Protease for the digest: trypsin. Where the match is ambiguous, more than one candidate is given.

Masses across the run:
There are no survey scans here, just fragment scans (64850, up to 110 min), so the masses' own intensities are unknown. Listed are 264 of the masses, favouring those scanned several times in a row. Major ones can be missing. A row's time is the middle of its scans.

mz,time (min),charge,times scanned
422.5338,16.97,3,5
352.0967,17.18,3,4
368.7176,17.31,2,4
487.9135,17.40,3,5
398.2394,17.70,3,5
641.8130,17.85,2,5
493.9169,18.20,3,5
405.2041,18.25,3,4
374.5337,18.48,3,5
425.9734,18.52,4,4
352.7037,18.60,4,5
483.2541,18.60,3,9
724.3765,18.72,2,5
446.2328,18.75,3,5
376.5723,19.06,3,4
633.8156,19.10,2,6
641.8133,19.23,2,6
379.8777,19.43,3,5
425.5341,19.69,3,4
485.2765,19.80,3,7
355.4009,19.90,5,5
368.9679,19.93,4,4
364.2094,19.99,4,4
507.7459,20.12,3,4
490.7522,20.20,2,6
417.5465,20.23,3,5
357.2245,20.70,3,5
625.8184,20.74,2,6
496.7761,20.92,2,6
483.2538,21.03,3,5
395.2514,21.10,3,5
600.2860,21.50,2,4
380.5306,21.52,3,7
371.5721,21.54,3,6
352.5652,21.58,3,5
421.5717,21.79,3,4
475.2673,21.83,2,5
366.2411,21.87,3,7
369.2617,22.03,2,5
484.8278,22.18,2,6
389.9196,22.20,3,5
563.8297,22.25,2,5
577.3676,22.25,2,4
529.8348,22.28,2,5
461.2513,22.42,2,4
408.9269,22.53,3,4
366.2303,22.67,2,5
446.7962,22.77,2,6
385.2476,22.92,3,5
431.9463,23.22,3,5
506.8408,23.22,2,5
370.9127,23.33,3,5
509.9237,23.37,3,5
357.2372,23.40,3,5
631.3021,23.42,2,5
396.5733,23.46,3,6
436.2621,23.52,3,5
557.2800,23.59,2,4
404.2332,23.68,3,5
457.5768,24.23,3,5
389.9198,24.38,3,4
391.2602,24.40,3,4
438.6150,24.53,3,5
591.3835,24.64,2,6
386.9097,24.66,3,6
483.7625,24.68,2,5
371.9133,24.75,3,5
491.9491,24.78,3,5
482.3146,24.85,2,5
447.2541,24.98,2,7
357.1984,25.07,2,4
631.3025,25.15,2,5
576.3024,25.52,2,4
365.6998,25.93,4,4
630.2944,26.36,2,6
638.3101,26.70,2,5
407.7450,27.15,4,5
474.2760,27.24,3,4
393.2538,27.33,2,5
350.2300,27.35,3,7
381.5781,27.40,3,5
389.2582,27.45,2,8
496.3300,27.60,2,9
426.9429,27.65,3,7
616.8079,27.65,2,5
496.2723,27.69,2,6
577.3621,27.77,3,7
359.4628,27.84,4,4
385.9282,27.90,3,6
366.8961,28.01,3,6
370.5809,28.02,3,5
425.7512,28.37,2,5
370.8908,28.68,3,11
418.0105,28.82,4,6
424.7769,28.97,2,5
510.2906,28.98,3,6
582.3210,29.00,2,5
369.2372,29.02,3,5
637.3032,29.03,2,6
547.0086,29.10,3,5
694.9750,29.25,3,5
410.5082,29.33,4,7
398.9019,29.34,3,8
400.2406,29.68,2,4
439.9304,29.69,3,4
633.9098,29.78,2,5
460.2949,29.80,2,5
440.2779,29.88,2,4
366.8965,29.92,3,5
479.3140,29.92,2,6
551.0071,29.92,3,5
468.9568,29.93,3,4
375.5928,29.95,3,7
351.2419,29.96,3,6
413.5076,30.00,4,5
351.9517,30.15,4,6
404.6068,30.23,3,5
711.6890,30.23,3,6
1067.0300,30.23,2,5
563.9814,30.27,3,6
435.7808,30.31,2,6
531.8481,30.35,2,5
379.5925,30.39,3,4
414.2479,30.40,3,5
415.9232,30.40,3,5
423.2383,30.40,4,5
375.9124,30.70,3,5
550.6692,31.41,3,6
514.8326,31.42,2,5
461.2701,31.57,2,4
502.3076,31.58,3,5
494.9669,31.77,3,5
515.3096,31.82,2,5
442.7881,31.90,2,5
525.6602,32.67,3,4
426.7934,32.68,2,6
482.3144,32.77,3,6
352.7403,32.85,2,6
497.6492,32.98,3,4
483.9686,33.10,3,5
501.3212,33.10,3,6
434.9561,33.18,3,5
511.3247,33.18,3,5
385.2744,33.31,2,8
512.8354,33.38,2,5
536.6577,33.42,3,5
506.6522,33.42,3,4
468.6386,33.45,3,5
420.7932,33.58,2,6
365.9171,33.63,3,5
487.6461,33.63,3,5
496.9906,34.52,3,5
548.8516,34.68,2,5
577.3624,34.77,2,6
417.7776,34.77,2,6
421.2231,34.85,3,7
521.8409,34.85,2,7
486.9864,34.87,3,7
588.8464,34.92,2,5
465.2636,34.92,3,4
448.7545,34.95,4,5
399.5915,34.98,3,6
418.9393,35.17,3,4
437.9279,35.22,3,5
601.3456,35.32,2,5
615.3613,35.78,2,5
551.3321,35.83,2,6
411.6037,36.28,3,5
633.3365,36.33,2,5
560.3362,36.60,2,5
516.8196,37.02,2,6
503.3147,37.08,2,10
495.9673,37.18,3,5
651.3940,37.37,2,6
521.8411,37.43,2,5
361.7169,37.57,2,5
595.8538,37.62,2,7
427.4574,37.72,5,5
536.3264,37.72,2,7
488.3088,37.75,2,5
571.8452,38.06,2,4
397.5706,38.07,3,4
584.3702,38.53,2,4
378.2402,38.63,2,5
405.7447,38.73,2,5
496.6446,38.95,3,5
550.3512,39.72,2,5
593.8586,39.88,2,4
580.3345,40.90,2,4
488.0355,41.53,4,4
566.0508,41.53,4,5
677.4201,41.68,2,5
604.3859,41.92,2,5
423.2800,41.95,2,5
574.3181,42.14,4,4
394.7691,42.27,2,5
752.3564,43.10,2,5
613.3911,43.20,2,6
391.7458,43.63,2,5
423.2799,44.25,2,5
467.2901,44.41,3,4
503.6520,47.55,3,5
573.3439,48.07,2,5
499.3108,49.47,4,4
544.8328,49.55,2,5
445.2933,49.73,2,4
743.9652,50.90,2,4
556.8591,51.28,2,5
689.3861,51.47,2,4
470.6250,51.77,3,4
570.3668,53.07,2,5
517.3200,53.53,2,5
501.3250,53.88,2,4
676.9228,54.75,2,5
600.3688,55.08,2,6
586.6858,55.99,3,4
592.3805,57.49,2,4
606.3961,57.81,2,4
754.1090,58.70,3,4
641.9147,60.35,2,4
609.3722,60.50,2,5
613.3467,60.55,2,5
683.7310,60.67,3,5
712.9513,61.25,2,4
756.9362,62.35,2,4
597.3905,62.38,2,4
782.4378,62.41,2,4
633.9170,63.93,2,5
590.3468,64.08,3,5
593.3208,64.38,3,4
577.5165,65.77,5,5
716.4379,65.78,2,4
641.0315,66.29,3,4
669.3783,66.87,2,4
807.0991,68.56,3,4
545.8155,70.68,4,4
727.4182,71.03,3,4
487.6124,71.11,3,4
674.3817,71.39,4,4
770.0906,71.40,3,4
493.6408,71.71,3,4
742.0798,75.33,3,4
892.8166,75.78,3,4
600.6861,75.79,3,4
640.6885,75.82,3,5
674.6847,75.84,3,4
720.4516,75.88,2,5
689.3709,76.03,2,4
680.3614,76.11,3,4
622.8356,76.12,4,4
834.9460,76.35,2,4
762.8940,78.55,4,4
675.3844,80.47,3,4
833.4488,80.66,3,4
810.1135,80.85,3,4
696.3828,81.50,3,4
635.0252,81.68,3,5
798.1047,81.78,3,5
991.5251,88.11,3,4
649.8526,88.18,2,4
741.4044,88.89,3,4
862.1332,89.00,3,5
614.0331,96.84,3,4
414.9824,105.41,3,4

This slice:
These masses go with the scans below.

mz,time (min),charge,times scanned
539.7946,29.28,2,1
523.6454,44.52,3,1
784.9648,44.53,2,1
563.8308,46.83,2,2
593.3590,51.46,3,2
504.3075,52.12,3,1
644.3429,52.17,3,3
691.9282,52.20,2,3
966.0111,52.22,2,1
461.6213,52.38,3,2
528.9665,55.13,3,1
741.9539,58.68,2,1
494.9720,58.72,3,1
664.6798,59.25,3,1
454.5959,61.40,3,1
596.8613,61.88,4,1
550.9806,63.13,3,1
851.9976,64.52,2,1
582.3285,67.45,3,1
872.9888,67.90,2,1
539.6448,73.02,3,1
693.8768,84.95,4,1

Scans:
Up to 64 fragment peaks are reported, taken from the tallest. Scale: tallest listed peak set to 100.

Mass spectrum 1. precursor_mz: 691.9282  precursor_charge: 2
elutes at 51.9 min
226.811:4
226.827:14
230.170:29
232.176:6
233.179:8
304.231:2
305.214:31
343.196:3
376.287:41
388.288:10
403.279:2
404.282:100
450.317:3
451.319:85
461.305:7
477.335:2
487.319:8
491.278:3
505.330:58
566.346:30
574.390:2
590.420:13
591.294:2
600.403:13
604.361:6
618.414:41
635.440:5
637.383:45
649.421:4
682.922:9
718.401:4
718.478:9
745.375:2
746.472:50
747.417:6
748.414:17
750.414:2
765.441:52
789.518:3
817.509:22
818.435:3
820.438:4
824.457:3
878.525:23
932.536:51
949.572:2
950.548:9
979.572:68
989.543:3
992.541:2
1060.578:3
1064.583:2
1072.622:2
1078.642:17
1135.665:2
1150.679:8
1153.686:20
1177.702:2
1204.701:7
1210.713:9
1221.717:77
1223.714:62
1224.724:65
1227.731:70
Fragment matches: 451.319 -> y1 +K[TMTpro], 566.346 -> y2 +D, 637.383 -> y3 +A, 765.441 -> y4 +Q, 878.525 -> y5 +I, 979.572 -> y6 +T, 404.282 -> b1 +[TMTpro]-V, 505.330 -> b2 +T, 618.414 -> b3 +I, 746.472 -> b4 +Q, 817.509 -> b5 +A, 932.536 -> b6 +D, 748.414 -> y4-NH3, 487.319 -> b2-H2O, 600.403 -> b3-H2O, 376.287 -> a1, 477.335 -> a2, 590.420 -> a3, 718.478 -> a4, 789.518 -> a5, 682.922 -> p-H2O²⁺, 343.196 -> internal TIQ, 305.214 -> tag ion
ID: [TMTpro]-VTIQADK[TMTpro]
Certainty: secure

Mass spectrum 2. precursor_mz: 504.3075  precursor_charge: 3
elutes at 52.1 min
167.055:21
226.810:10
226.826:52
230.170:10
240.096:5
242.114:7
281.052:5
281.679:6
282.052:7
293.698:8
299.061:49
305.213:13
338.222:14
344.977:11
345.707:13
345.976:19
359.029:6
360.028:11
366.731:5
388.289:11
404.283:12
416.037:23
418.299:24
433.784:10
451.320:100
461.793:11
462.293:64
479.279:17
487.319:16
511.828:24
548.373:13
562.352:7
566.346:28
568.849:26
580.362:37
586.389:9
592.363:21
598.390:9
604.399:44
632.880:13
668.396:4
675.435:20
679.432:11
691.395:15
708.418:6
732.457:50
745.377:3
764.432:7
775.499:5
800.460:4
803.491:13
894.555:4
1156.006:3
Fragment matches: 451.320 -> y1 +K[TMTpro], 580.362 -> y2 +E, 708.418 -> y3 +Q, 418.299 -> b1 +[TMTpro]-I, 604.399 -> b3 +SV, 675.435 -> b4 +A, 732.457 -> b5 +G, 803.491 -> b6 +A, 562.352 -> y2-H2O, 281.679 -> y2-H2O²⁺, 691.395 -> y3-NH3, 345.707 -> y3-H2O²⁺, 487.319 -> b2-H2O, 586.389 -> b3-H2O, 775.499 -> a6, 305.213 -> tag ion
ID: [TMTpro]-ISVAGAQEK[TMTpro]
Certainty: secure

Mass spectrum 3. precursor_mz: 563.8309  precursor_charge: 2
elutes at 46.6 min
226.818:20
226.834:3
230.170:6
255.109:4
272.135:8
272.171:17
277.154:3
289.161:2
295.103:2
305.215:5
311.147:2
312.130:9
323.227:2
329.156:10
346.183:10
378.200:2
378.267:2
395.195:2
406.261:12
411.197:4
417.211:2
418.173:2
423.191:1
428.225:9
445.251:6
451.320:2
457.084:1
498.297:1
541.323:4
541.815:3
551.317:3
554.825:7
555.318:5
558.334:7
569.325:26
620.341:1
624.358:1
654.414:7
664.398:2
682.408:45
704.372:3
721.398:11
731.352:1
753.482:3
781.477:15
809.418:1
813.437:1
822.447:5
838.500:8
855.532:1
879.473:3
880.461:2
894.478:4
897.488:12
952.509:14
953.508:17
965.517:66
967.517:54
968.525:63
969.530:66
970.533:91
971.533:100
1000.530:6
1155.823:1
Fragment matches: 289.161 -> y2 +NR, 346.183 -> y3 +G, 445.251 -> y4 +V, 558.334 -> y5 +L, 721.398 -> y6 +Y, 406.261 -> b1 +[TMTpro]-T, 569.325 -> b2 +Y, 682.408 -> b3 +L, 781.477 -> b4 +V, 838.500 -> b5 +G, 272.135 -> y2-NH3, 329.156 -> y3-NH3, 428.225 -> y4-NH3, 704.372 -> y6-NH3, 551.317 -> b2-H2O, 664.398 -> b3-H2O, 378.267 -> a1, 654.414 -> a3, 753.482 -> a4, 554.825 -> p-H2O²⁺, 555.318 -> p-NH3²⁺, 305.215 -> tag ion
ID: [TMTpro]-TYLVGNR
Certainty: secure

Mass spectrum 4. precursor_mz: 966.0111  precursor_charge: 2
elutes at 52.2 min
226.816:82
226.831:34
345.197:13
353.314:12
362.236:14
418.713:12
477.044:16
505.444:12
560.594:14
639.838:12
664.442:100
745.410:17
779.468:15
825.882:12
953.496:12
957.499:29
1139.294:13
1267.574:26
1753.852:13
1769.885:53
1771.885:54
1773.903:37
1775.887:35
Fragment matches: 664.442 -> y3 +GK[TMTpro]R, 779.468 -> y4 +D, 362.236 -> b1 +[TMTpro]-G, 1267.574 -> b8, 957.499 -> p-NH3²⁺
ID: [TMTpro]-GFYTYSEDGK[TMTpro]R
Certainty: probable

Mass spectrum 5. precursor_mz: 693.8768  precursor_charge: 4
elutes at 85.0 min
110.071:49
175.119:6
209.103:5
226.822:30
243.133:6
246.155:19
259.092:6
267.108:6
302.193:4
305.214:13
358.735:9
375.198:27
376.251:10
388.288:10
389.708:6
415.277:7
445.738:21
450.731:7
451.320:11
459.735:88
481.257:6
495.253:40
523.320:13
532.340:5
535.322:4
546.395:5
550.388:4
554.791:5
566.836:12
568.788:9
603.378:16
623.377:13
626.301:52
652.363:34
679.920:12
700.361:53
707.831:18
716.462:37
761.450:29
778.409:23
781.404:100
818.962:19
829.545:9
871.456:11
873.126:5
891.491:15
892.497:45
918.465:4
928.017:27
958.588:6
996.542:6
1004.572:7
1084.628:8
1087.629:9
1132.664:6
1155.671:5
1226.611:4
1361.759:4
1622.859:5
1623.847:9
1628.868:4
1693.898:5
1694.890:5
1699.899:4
Fragment matches: 175.119 -> y1 +R, 246.155 -> y2 +A, 375.198 -> y3 +E, 700.361 -> y6 +PID, 1132.664 -> y7 +K[TMTpro], 566.836 -> y7²⁺, 623.377 -> y8²⁺ +L, 679.920 -> y9²⁺ +L, 761.450 -> y10²⁺ +Y, 818.962 -> y11²⁺ +D, 892.497 -> y12²⁺ +F, 928.017 -> y13²⁺ +A, 996.542 -> y14²⁺ +H, 376.251 -> b1 +[TMTpro]-A, 523.320 -> b2 +F, 652.363 -> b3 +E, 781.404 -> b4 +E, 918.465 -> b5 +H, 459.735 -> b5²⁺, 495.253 -> b6²⁺ +A, 568.788 -> b7²⁺ +F, 626.301 -> b8²⁺ +D, 707.831 -> b9²⁺ +Y, 450.731 -> b5-H2O²⁺, 209.103 -> internal HA, 259.092 -> internal EE, 267.108 -> internal EH, 546.395 -> internal LK[TMTpro], 110.071 -> imm. H, 305.214 -> tag ion
ID: [TMTpro]-AFEEHAFDYLLK[TMTpro]PIDEAR
Certainty: secure

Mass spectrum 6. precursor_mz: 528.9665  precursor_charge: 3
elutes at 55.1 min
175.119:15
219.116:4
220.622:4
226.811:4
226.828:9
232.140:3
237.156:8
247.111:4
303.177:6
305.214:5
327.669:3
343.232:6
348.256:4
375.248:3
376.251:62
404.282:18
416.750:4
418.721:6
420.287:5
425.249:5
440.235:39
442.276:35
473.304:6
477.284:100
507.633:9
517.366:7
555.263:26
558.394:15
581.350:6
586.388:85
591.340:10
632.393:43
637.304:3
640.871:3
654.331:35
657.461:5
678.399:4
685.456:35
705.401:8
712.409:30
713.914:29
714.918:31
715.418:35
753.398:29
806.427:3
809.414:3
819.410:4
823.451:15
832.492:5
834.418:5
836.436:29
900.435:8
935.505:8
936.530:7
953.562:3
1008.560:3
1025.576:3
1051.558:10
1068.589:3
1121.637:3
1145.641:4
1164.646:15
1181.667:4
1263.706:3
Fragment matches: 175.119 -> y1 +R, 303.177 -> y2 +Q, 440.235 -> y3 +H, 220.622 -> y3²⁺, 555.263 -> y4 +D, 654.331 -> y5 +V, 327.669 -> y5²⁺, 753.398 -> y6 +V, 900.435 -> y7 +M[Oxidation], 376.251 -> b1 +[TMTpro]-A, 473.304 -> b2 +P, 586.388 -> b3 +L, 685.456 -> b4 +V, 832.492 -> b5 +M[Oxidation], 637.304 -> y5-NH3, 836.436 -> y7-CH4SO, 935.505 -> y8-CH4SO, 1145.641 -> y10-CH4SO, 348.256 -> a1, 558.394 -> a3, 657.461 -> a4, 507.633 -> p-CH4SO³⁺, 219.116 -> internal VM[Oxidation]-CO, 247.111 -> internal VM[Oxidation], 305.214 -> tag ion
ID: [TMTpro]-APLVM[Oxidation]VVDHQR
Certainty: secure

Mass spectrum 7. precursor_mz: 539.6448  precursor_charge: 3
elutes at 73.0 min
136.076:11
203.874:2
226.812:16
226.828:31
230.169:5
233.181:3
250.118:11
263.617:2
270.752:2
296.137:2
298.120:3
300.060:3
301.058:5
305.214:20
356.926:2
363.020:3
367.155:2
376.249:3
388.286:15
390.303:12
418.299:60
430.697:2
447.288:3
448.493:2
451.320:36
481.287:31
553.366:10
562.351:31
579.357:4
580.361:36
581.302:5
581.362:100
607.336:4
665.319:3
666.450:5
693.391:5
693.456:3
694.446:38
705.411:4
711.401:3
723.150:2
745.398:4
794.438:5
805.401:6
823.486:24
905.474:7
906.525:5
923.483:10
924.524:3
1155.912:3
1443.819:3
Fragment matches: 451.320 -> y1 +K[TMTpro], 580.361 -> y2 +E, 711.401 -> y3 +M, 794.438 -> y4 +T[Dehydrated], 923.483 -> y5 +E, 418.299 -> b1 +[TMTpro]-L, 581.362 -> b2 +Y, 694.446 -> b3 +I, 823.486 -> b4 +E, 906.525 -> b5 +T[Dehydrated], 562.351 -> y2-H2O, 693.391 -> y3-H2O, 905.474 -> y5-H2O, 390.303 -> a1, 553.366 -> a2, 666.450 -> a3, 136.076 -> imm. Y, 305.214 -> tag ion
ID: [TMTpro]-LYIET[Dehydrated]MEK[TMTpro]
Certainty: probable

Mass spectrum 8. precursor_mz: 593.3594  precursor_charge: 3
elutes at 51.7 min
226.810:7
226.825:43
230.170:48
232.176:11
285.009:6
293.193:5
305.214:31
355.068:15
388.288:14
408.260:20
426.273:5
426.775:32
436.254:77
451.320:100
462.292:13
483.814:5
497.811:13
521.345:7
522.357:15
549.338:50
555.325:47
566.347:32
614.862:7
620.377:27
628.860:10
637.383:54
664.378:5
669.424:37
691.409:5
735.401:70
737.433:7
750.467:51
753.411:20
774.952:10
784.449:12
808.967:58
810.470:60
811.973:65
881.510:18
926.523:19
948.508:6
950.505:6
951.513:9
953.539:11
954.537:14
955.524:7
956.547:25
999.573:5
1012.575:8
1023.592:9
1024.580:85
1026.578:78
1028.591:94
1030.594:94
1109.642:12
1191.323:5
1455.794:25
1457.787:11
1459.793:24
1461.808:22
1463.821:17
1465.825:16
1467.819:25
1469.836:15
Fragment matches: 451.320 -> y1 +K[TMTpro], 522.357 -> y2 +A, 669.424 -> y3 +F, 784.449 -> y4 +D, 926.523 -> y6 +AA, 426.775 -> b2²⁺ +[TMTpro]-K[TMTpro]D, 462.292 -> b3²⁺ +A, 497.811 -> b4²⁺ +A, 1109.642 -> b5 +D, 555.325 -> b5²⁺, 628.860 -> b6²⁺ +F, 664.378 -> b7²⁺ +A, 305.214 -> tag ion
ID: [TMTpro]-K[TMTpro]DAADFAK[TMTpro]
Certainty: secure

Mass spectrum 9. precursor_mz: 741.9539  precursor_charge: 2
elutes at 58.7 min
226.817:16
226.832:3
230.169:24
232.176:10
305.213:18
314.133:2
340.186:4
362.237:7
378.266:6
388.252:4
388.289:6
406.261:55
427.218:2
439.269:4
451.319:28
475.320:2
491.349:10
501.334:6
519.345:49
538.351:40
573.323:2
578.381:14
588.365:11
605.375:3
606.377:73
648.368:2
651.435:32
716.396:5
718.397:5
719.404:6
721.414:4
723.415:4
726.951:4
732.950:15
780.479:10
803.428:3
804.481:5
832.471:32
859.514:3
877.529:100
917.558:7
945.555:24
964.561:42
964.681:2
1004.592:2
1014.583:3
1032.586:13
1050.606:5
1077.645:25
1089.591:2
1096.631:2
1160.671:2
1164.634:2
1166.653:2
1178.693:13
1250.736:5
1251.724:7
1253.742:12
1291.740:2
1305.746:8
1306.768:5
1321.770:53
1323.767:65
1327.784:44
Fragment matches: 451.319 -> y1 +K[TMTpro], 538.351 -> y2 +S, 651.435 -> y3 +L, 780.479 -> y4 +E, 877.529 -> y5 +P, 439.269 -> y5²⁺, 964.561 -> y6 +S, 1077.645 -> y7 +L, 406.261 -> b1 +[TMTpro]-T, 519.345 -> b2 +L, 606.377 -> b3 +S, 832.471 -> b5 +PE, 945.555 -> b6 +L, 1032.586 -> b7 +S, 859.514 -> y5-H2O, 501.334 -> b2-H2O, 588.365 -> b3-H2O, 1014.583 -> b7-H2O, 378.266 -> a1, 491.349 -> a2, 578.381 -> a3, 804.481 -> a5, 917.558 -> a6, 1004.592 -> a7, 732.950 -> p-H2O²⁺, 314.133 -> internal SPE, 340.186 -> internal PEL, 427.218 -> internal LSPE, 305.213 -> tag ion
ID: [TMTpro]-TLSPELSK[TMTpro]
Certainty: secure

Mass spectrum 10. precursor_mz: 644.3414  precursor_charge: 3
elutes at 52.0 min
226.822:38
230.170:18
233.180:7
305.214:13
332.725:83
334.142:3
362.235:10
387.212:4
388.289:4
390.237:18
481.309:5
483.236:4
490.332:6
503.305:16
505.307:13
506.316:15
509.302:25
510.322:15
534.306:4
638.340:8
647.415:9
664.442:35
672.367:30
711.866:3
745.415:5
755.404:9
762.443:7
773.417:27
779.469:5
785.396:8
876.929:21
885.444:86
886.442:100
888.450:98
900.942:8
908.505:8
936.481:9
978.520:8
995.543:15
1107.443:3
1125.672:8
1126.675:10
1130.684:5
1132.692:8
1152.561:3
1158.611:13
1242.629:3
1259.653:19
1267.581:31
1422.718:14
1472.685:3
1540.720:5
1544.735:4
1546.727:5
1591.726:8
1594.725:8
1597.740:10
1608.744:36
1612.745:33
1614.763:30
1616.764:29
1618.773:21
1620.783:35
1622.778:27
Same neutral mass as scan 4, at another charge and at about the same time. Shared peaks include scan 4's b1, b8, y3 and y4.
Fragment matches: 664.442 -> y3 +GK[TMTpro]R, 332.725 -> y3²⁺, 779.469 -> y4 +D, 390.237 -> y4²⁺, 908.505 -> y5 +E, 995.543 -> y6 +S, 1158.611 -> y7 +Y, 1259.653 -> y8 +T, 1422.718 -> y9 +Y, 711.866 -> y9²⁺, 785.396 -> y10²⁺ +F, 362.235 -> b1 +[TMTpro]-G, 509.302 -> b2 +F, 672.367 -> b3 +Y, 773.417 -> b4 +T, 936.481 -> b5 +Y, 1152.561 -> b7 +SE, 1267.581 -> b8 +D, 647.415 -> y3-NH3, 762.443 -> y4-NH3, 978.520 -> y6-NH3, 1242.629 -> y8-NH3, 755.404 -> b4-H2O, 481.309 -> a2, 745.415 -> a4, 638.340 -> p-H2O³⁺, 305.214 -> tag ion
ID: [TMTpro]-GFYTYSEDGK[TMTpro]R
Certainty: secure

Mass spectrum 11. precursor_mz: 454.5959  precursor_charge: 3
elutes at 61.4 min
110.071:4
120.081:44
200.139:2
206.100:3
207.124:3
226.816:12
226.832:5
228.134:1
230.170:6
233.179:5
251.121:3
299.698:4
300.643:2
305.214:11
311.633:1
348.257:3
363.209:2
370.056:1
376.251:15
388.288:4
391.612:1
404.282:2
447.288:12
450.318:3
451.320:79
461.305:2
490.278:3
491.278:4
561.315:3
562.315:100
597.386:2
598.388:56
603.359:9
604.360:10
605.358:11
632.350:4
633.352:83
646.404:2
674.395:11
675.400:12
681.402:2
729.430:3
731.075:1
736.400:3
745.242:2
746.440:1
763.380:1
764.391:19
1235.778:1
Fragment matches: 451.320 -> y1 +K[TMTpro], 598.388 -> y2 +F, 299.698 -> y2²⁺, 729.430 -> y3 +M, 376.251 -> b1 +[TMTpro]-A, 447.288 -> b2 +A, 562.315 -> b3 +D, 633.352 -> b4 +A, 764.391 -> b5 +M, 348.257 -> a1, 605.358 -> a4, 736.400 -> a5, 120.081 -> imm. F, 305.214 -> tag ion
ID: [TMTpro]-AADAMFK[TMTpro]
Certainty: secure

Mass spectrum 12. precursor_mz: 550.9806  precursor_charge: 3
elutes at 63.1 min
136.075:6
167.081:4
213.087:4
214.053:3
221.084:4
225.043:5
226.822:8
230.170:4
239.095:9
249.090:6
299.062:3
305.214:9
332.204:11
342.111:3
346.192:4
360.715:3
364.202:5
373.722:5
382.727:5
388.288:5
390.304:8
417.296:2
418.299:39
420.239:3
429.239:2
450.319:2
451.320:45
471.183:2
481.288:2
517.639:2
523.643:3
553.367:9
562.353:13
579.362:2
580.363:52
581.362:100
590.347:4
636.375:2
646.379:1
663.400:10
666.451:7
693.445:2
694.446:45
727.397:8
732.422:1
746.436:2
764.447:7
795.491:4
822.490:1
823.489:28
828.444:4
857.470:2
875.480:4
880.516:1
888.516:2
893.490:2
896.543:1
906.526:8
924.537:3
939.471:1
Against scan 7, the neutral mass is about 34.01 Da heavier. Recurring here: that scan's b1, b2, b3, b4, y1 and y2. Moved by the same mass: that scan's y4 to 828.444.
Fragment matches: 451.320 -> y1 +K[TMTpro], 580.363 -> y2 +E, 727.397 -> y3 +M[Oxidation], 364.202 -> y3²⁺, 828.444 -> y4 +T, 418.299 -> b1 +[TMTpro]-L, 581.362 -> b2 +Y, 694.446 -> b3 +I, 823.489 -> b4 +E, 924.537 -> b5 +T, 562.353 -> y2-H2O, 663.400 -> y3-CH4SO, 332.204 -> y3-CH4SO²⁺, 764.447 -> y4-CH4SO, 893.490 -> y5-CH4SO, 939.471 -> y5-H2O, 906.526 -> b5-H2O, 390.304 -> a1, 553.367 -> a2, 666.451 -> a3, 795.491 -> a4, 896.543 -> a5, 249.090 -> internal TM[Oxidation], 136.075 -> imm. Y, 305.214 -> tag ion
ID: [TMTpro]-LYIETM[Oxidation]EK[TMTpro]
Certainty: secure

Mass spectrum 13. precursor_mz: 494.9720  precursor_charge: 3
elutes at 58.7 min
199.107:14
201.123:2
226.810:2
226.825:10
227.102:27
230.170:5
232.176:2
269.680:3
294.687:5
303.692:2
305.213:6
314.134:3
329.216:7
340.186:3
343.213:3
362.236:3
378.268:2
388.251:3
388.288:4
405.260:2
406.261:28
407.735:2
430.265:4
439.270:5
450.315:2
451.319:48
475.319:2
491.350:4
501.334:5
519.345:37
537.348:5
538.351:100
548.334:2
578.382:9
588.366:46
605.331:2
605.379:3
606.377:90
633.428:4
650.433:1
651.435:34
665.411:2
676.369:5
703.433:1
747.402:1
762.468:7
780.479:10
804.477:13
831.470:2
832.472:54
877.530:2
The same neutral mass as scan 9, at another charge and at about the same time. Shared peaks include scan 9's b3, b5, y1, y2, y3, y4, y5 and y5²⁺.
Fragment matches: 451.319 -> y1 +K[TMTpro], 538.351 -> y2 +S, 269.680 -> y2²⁺, 651.435 -> y3 +L, 780.479 -> y4 +E, 877.530 -> y5 +P, 439.270 -> y5²⁺, 406.261 -> b1 +[TMTpro]-T, 519.345 -> b2 +L, 606.377 -> b3 +S, 703.433 -> b4 +P, 832.472 -> b5 +E, 633.428 -> y3-H2O, 762.468 -> y4-H2O, 430.265 -> y5-H2O²⁺, 501.334 -> b2-H2O, 588.366 -> b3-H2O, 378.268 -> a1, 491.350 -> a2, 578.382 -> a3, 804.477 -> a5, 199.107 -> internal PE-CO, 201.123 -> internal LS, 227.102 -> internal PE, 314.134 -> internal SPE, 340.186 -> internal PEL, 305.213 -> tag ion
ID: [TMTpro]-TLSPELSK[TMTpro]
Certainty: secure

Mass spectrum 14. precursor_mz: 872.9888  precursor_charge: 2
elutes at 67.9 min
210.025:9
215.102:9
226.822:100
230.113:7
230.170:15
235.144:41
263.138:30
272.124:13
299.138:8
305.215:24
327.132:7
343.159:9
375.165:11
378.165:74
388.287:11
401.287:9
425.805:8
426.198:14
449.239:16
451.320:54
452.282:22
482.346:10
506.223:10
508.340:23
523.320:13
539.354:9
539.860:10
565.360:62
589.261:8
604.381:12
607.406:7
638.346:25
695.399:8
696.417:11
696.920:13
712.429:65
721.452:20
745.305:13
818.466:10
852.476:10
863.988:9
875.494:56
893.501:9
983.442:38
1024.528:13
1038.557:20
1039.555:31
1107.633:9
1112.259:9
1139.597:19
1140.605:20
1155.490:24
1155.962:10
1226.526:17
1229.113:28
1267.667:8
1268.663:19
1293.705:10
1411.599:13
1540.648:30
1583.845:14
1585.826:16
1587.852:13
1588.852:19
Fragment matches: 451.320 -> y1 +K[TMTpro], 508.340 -> y2 +G, 607.406 -> y3 +V, 721.452 -> y4 +N, 893.501 -> y6 +GN[Deamidated], 1107.633 -> y8 +LT, 1293.705 -> y10 +AD, 452.282 -> b1 +[TMTpro]-F, 523.320 -> b2 +A, 638.346 -> b3 +D, 852.476 -> b5 +LT, 1024.528 -> b7 +GN[Deamidated], 863.988 -> p-H2O²⁺, 305.215 -> tag ion
ID: [TMTpro]-FADLTGN[Deamidated]NVGK[TMTpro]
Certainty: probable

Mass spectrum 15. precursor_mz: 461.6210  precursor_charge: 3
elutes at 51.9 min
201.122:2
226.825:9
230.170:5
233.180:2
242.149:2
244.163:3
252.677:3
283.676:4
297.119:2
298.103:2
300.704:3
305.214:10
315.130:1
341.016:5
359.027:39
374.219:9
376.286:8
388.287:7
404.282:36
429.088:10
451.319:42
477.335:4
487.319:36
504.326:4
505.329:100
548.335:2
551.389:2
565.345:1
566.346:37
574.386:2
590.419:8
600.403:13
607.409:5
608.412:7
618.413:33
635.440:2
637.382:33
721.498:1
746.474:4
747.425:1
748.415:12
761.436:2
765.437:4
The same neutral mass as scan 1, at another charge and at about the same time. Shared peaks include scan 1's b1, b2, b3, b4, y1, y2, y3 and y4.
Fragment matches: 451.319 -> y1 +K[TMTpro], 566.346 -> y2 +D, 283.676 -> y2²⁺, 637.382 -> y3 +A, 765.437 -> y4 +Q, 404.282 -> b1 +[TMTpro]-V, 505.329 -> b2 +T, 618.413 -> b3 +I, 746.474 -> b4 +Q, 548.335 -> y2-H2O, 747.425 -> y4-H2O, 748.415 -> y4-NH3, 374.219 -> y4-H2O²⁺, 487.319 -> b2-H2O, 600.403 -> b3-H2O, 376.286 -> a1, 477.335 -> a2, 590.419 -> a3, 242.149 -> internal IQ, 315.130 -> internal QAD, 305.214 -> tag ion
ID: [TMTpro]-VTIQADK[TMTpro]
Certainty: secure

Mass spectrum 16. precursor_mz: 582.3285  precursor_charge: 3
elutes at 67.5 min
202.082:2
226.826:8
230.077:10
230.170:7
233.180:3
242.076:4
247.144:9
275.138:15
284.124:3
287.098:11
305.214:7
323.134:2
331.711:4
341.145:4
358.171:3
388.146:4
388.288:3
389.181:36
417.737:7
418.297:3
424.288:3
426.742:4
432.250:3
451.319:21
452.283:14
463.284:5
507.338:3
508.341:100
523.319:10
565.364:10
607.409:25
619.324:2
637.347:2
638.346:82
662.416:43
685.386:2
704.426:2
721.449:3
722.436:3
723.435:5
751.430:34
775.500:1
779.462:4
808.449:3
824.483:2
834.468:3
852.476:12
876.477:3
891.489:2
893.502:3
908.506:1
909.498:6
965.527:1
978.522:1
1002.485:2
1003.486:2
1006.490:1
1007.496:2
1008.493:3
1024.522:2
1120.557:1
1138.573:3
The same neutral mass as scan 14, in a different charge state and at about the same time. The peaks in common include scan 14's b3, b5, b7, y1, y2, y3, y4 and y6.
Fragment matches: 451.319 -> y1 +K[TMTpro], 508.341 -> y2 +G, 607.409 -> y3 +V, 721.449 -> y4 +N, 893.502 -> y6 +GN[Deamidated], 452.283 -> b1 +[TMTpro]-F, 523.319 -> b2 +A, 638.346 -> b3 +D, 751.430 -> b4 +L, 852.476 -> b5 +T, 909.498 -> b6 +G, 1024.522 -> b7 +N[Deamidated], 1138.573 -> b8 +N, 704.426 -> y4-NH3, 876.477 -> y6-NH3, 834.468 -> b5-H2O, 891.489 -> b6-H2O, 1007.496 -> b7-NH3, 1120.557 -> b8-H2O, 424.288 -> a1, 723.435 -> a4, 824.483 -> a5, 202.082 -> internal N[Deamidated]N-CO, 230.077 -> internal N[Deamidated]N, 287.098 -> internal GN[Deamidated]N, 388.146 -> internal TGN[Deamidated]N, 305.214 -> tag ion, 1008.493 -> b7-NH3 M+1
ID: [TMTpro]-FADLTGN[Deamidated]NVGK[TMTpro]
Certainty: favoured
Competing matches: [TMTpro]-FADLTGNN[Deamidated]VGK[TMTpro] [outside chance]

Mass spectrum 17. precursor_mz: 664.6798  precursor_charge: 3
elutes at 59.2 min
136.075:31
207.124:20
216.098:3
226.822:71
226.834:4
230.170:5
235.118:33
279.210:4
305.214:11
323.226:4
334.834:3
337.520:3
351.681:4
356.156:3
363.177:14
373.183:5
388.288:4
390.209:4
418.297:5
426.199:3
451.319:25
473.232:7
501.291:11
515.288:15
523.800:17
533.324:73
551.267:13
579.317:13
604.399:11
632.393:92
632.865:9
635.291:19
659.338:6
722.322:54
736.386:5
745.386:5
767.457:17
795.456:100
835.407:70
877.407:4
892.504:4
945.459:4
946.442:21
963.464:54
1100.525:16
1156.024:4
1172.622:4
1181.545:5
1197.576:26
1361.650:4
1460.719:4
Fragment matches: 390.209 -> y3 +SQR, 635.291 -> y6 +GGM, 722.322 -> y7 +S, 835.407 -> y8 +L, 963.464 -> y9 +Q, 1100.525 -> y10 +H, 1197.576 -> y11 +P, 418.297 -> b1 +[TMTpro]-L, 533.324 -> b2 +D, 632.393 -> b3 +V, 795.456 -> b4 +Y, 892.504 -> b5 +P, 515.288 -> b6²⁺ +H, 579.317 -> b7²⁺ +Q, 373.183 -> y3-NH3, 945.459 -> y9-H2O, 946.442 -> y9-NH3, 473.232 -> y9-H2O²⁺, 604.399 -> a3, 767.457 -> a4, 207.124 -> internal PH-CO, 216.098 -> internal SQ, 235.118 -> internal PH, 363.177 -> internal PHQ, 136.075 -> imm. Y, 305.214 -> tag ion
ID: [TMTpro]-LDVYPHQLSGGMSQR
Certainty: secure

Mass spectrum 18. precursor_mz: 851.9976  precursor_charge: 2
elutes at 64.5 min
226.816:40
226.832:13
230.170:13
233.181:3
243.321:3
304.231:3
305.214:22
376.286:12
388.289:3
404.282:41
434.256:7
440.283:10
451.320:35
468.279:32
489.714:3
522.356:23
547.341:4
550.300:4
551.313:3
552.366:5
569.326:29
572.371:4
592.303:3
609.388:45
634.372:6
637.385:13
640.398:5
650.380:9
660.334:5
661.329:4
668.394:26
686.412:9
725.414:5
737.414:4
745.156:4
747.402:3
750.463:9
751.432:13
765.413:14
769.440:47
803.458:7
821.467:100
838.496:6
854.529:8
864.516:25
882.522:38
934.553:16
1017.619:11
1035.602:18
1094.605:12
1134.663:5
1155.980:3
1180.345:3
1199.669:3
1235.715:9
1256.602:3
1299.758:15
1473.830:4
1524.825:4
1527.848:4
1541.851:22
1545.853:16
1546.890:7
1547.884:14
Fragment matches: 451.320 -> y1 +K[TMTpro], 552.366 -> y2 +T, 609.388 -> y3 +G, 821.467 -> y5 +PD, 934.553 -> y6 +L, 1035.602 -> y7 +T, 1134.663 -> y8 +V, 1235.715 -> y9 +T, 468.279 -> b1 +[TMTpro]-Y, 569.326 -> b2 +T, 668.394 -> b3 +V, 769.440 -> b4 +T, 882.522 -> b5 +L, 1094.605 -> b7 +PD, 803.458 -> y5-H2O, 551.313 -> b2-H2O, 650.380 -> b3-H2O, 751.432 -> b4-H2O, 864.516 -> b5-H2O, 440.283 -> a1, 640.398 -> a3, 854.529 -> a5, 305.214 -> tag ion
ID: [TMTpro]-YTVTLPDGTK[TMTpro]
Certainty: secure

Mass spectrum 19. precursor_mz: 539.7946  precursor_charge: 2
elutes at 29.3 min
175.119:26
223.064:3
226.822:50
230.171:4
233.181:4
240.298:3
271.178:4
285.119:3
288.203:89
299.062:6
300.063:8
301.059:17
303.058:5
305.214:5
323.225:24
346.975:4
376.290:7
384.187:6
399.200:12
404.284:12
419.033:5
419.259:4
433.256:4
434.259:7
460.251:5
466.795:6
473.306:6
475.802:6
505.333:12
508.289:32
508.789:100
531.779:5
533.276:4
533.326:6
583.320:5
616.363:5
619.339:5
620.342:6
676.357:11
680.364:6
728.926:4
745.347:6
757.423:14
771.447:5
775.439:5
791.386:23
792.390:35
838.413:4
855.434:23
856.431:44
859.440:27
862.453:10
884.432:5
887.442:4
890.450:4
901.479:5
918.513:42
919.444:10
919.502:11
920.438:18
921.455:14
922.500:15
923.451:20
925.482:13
Fragment matches: 175.119 -> y1 +R, 288.203 -> y2 +I, 460.251 -> y4 +GD, 419.259 -> b1 +[TMTpro]-N, 619.339 -> b3 +AE, 676.357 -> b4 +G, 791.386 -> b5 +D, 271.178 -> y2-NH3, 887.442 -> b6-NH3, 305.214 -> tag ion
ID: [TMTpro]-NAEGDIR
Certainty: probable

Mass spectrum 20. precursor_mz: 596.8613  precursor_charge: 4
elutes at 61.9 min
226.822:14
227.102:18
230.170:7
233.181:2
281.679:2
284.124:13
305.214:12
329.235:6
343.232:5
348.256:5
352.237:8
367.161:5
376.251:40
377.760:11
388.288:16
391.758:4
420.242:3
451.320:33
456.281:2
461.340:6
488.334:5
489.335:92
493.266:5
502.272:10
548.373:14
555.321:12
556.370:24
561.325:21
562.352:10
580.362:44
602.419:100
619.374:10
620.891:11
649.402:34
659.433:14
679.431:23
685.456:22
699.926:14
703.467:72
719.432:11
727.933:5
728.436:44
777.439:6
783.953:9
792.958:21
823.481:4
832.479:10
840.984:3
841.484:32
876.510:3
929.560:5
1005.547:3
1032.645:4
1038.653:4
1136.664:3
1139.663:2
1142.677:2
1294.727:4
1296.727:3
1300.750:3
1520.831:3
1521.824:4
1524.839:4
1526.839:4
Fragment matches: none
ID: unidentified

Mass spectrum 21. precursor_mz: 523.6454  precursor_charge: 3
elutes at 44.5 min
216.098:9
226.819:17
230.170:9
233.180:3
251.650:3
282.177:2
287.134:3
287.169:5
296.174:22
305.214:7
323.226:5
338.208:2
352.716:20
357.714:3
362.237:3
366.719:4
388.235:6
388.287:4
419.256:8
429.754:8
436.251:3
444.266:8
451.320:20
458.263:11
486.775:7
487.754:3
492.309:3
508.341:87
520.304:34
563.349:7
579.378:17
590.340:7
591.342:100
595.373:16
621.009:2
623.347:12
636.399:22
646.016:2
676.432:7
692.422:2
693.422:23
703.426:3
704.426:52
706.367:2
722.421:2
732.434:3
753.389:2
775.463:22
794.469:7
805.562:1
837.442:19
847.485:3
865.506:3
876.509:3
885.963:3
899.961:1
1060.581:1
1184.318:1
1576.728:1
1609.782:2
Fragment matches: 451.320 -> y1 +K[TMTpro], 508.341 -> y2 +G, 579.378 -> y3 +A, 636.399 -> y4 +G, 693.422 -> y5 +G, 794.469 -> y6 +T, 865.506 -> y7 +A, 419.256 -> b1 +[TMTpro]-N, 520.304 -> b2 +T, 591.342 -> b3 +A, 704.426 -> b4 +L, 775.463 -> b5 +A, 876.509 -> b6 +T, 492.309 -> a2, 563.349 -> a3, 676.432 -> a4, 216.098 -> internal TGG, 287.134 -> internal ATGG, 305.214 -> tag ion
ID: [TMTpro]-NTALATGGAGK[TMTpro]
Certainty: secure
Likely also present: [TMTpro]-GFNVDHSGK[TMTpro], charge 3, m/z 523.63; its peaks: 595.373 -> y3, 623.347 -> b3, 732.434 -> y4, 837.442 -> b5

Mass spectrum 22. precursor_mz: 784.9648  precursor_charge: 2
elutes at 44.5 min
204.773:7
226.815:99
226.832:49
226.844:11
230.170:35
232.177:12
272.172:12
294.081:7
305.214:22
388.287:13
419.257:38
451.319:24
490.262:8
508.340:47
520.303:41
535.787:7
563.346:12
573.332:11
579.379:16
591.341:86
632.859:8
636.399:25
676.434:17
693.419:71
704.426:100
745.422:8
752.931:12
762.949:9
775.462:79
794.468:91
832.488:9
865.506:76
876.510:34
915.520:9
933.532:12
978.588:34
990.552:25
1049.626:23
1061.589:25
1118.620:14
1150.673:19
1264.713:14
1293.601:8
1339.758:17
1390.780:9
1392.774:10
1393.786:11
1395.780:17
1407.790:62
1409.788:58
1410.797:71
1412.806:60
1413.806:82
Same neutral mass as scan 21, at another charge and at about the same time. Shared peaks include that scan's b6, y1, y2, y3, y4, y5, y6 and y7.
Fragment matches: 451.319 -> y1 +K[TMTpro], 508.340 -> y2 +G, 579.379 -> y3 +A, 636.399 -> y4 +G, 693.419 -> y5 +G, 794.468 -> y6 +T, 865.506 -> y7 +A, 978.588 -> y8 +L, 1049.626 -> y9 +A, 1150.673 -> y10 +T, 419.257 -> b1 +[TMTpro]-N, 520.303 -> b2 +T, 591.341 -> b3 +A, 704.426 -> b4 +L, 775.462 -> b5 +A, 876.510 -> b6 +T, 933.532 -> b7 +G, 990.552 -> b8 +G, 1061.589 -> b9 +A, 1118.620 -> b10 +G, 573.332 -> b3-H2O, 915.520 -> b7-H2O, 563.346 -> a3, 676.434 -> a4, 305.214 -> tag ion
ID: [TMTpro]-NTALATGGAGK[TMTpro]
Certainty: secure

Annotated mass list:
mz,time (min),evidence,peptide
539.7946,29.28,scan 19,[TMTpro]-NAEGDIR
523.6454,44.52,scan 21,[TMTpro]-NTALATGGAGK[TMTpro]
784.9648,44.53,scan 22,[TMTpro]-NTALATGGAGK[TMTpro]
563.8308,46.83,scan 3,[TMTpro]-TYLVGNR
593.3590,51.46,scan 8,[TMTpro]-K[TMTpro]DAADFAK[TMTpro]
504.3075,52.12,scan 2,[TMTpro]-ISVAGAQEK[TMTpro]
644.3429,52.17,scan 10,[TMTpro]-GFYTYSEDGK[TMTpro]R
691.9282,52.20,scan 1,[TMTpro]-VTIQADK[TMTpro]
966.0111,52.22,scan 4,[TMTpro]-GFYTYSEDGK[TMTpro]R
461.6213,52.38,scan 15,[TMTpro]-VTIQADK[TMTpro]
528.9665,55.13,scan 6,[TMTpro]-APLVM[Oxidation]VVDHQR
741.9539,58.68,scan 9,[TMTpro]-TLSPELSK[TMTpro]
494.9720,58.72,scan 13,[TMTpro]-TLSPELSK[TMTpro]
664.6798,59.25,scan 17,[TMTpro]-LDVYPHQLSGGMSQR
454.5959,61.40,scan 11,[TMTpro]-AADAMFK[TMTpro]
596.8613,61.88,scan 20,not assigned
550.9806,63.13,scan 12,[TMTpro]-LYIETM[Oxidation]EK[TMTpro]
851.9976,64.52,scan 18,[TMTpro]-YTVTLPDGTK[TMTpro]
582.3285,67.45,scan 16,[TMTpro]-FADLTGN[Deamidated]NVGK[TMTpro] (site uncertain)
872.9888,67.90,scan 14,[TMTpro]-FADLTGN[Deamidated]NVGK[TMTpro]
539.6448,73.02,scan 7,[TMTpro]-LYIET[Dehydrated]MEK[TMTpro]
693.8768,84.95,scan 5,[TMTpro]-AFEEHAFDYLLK[TMTpro]PIDEAR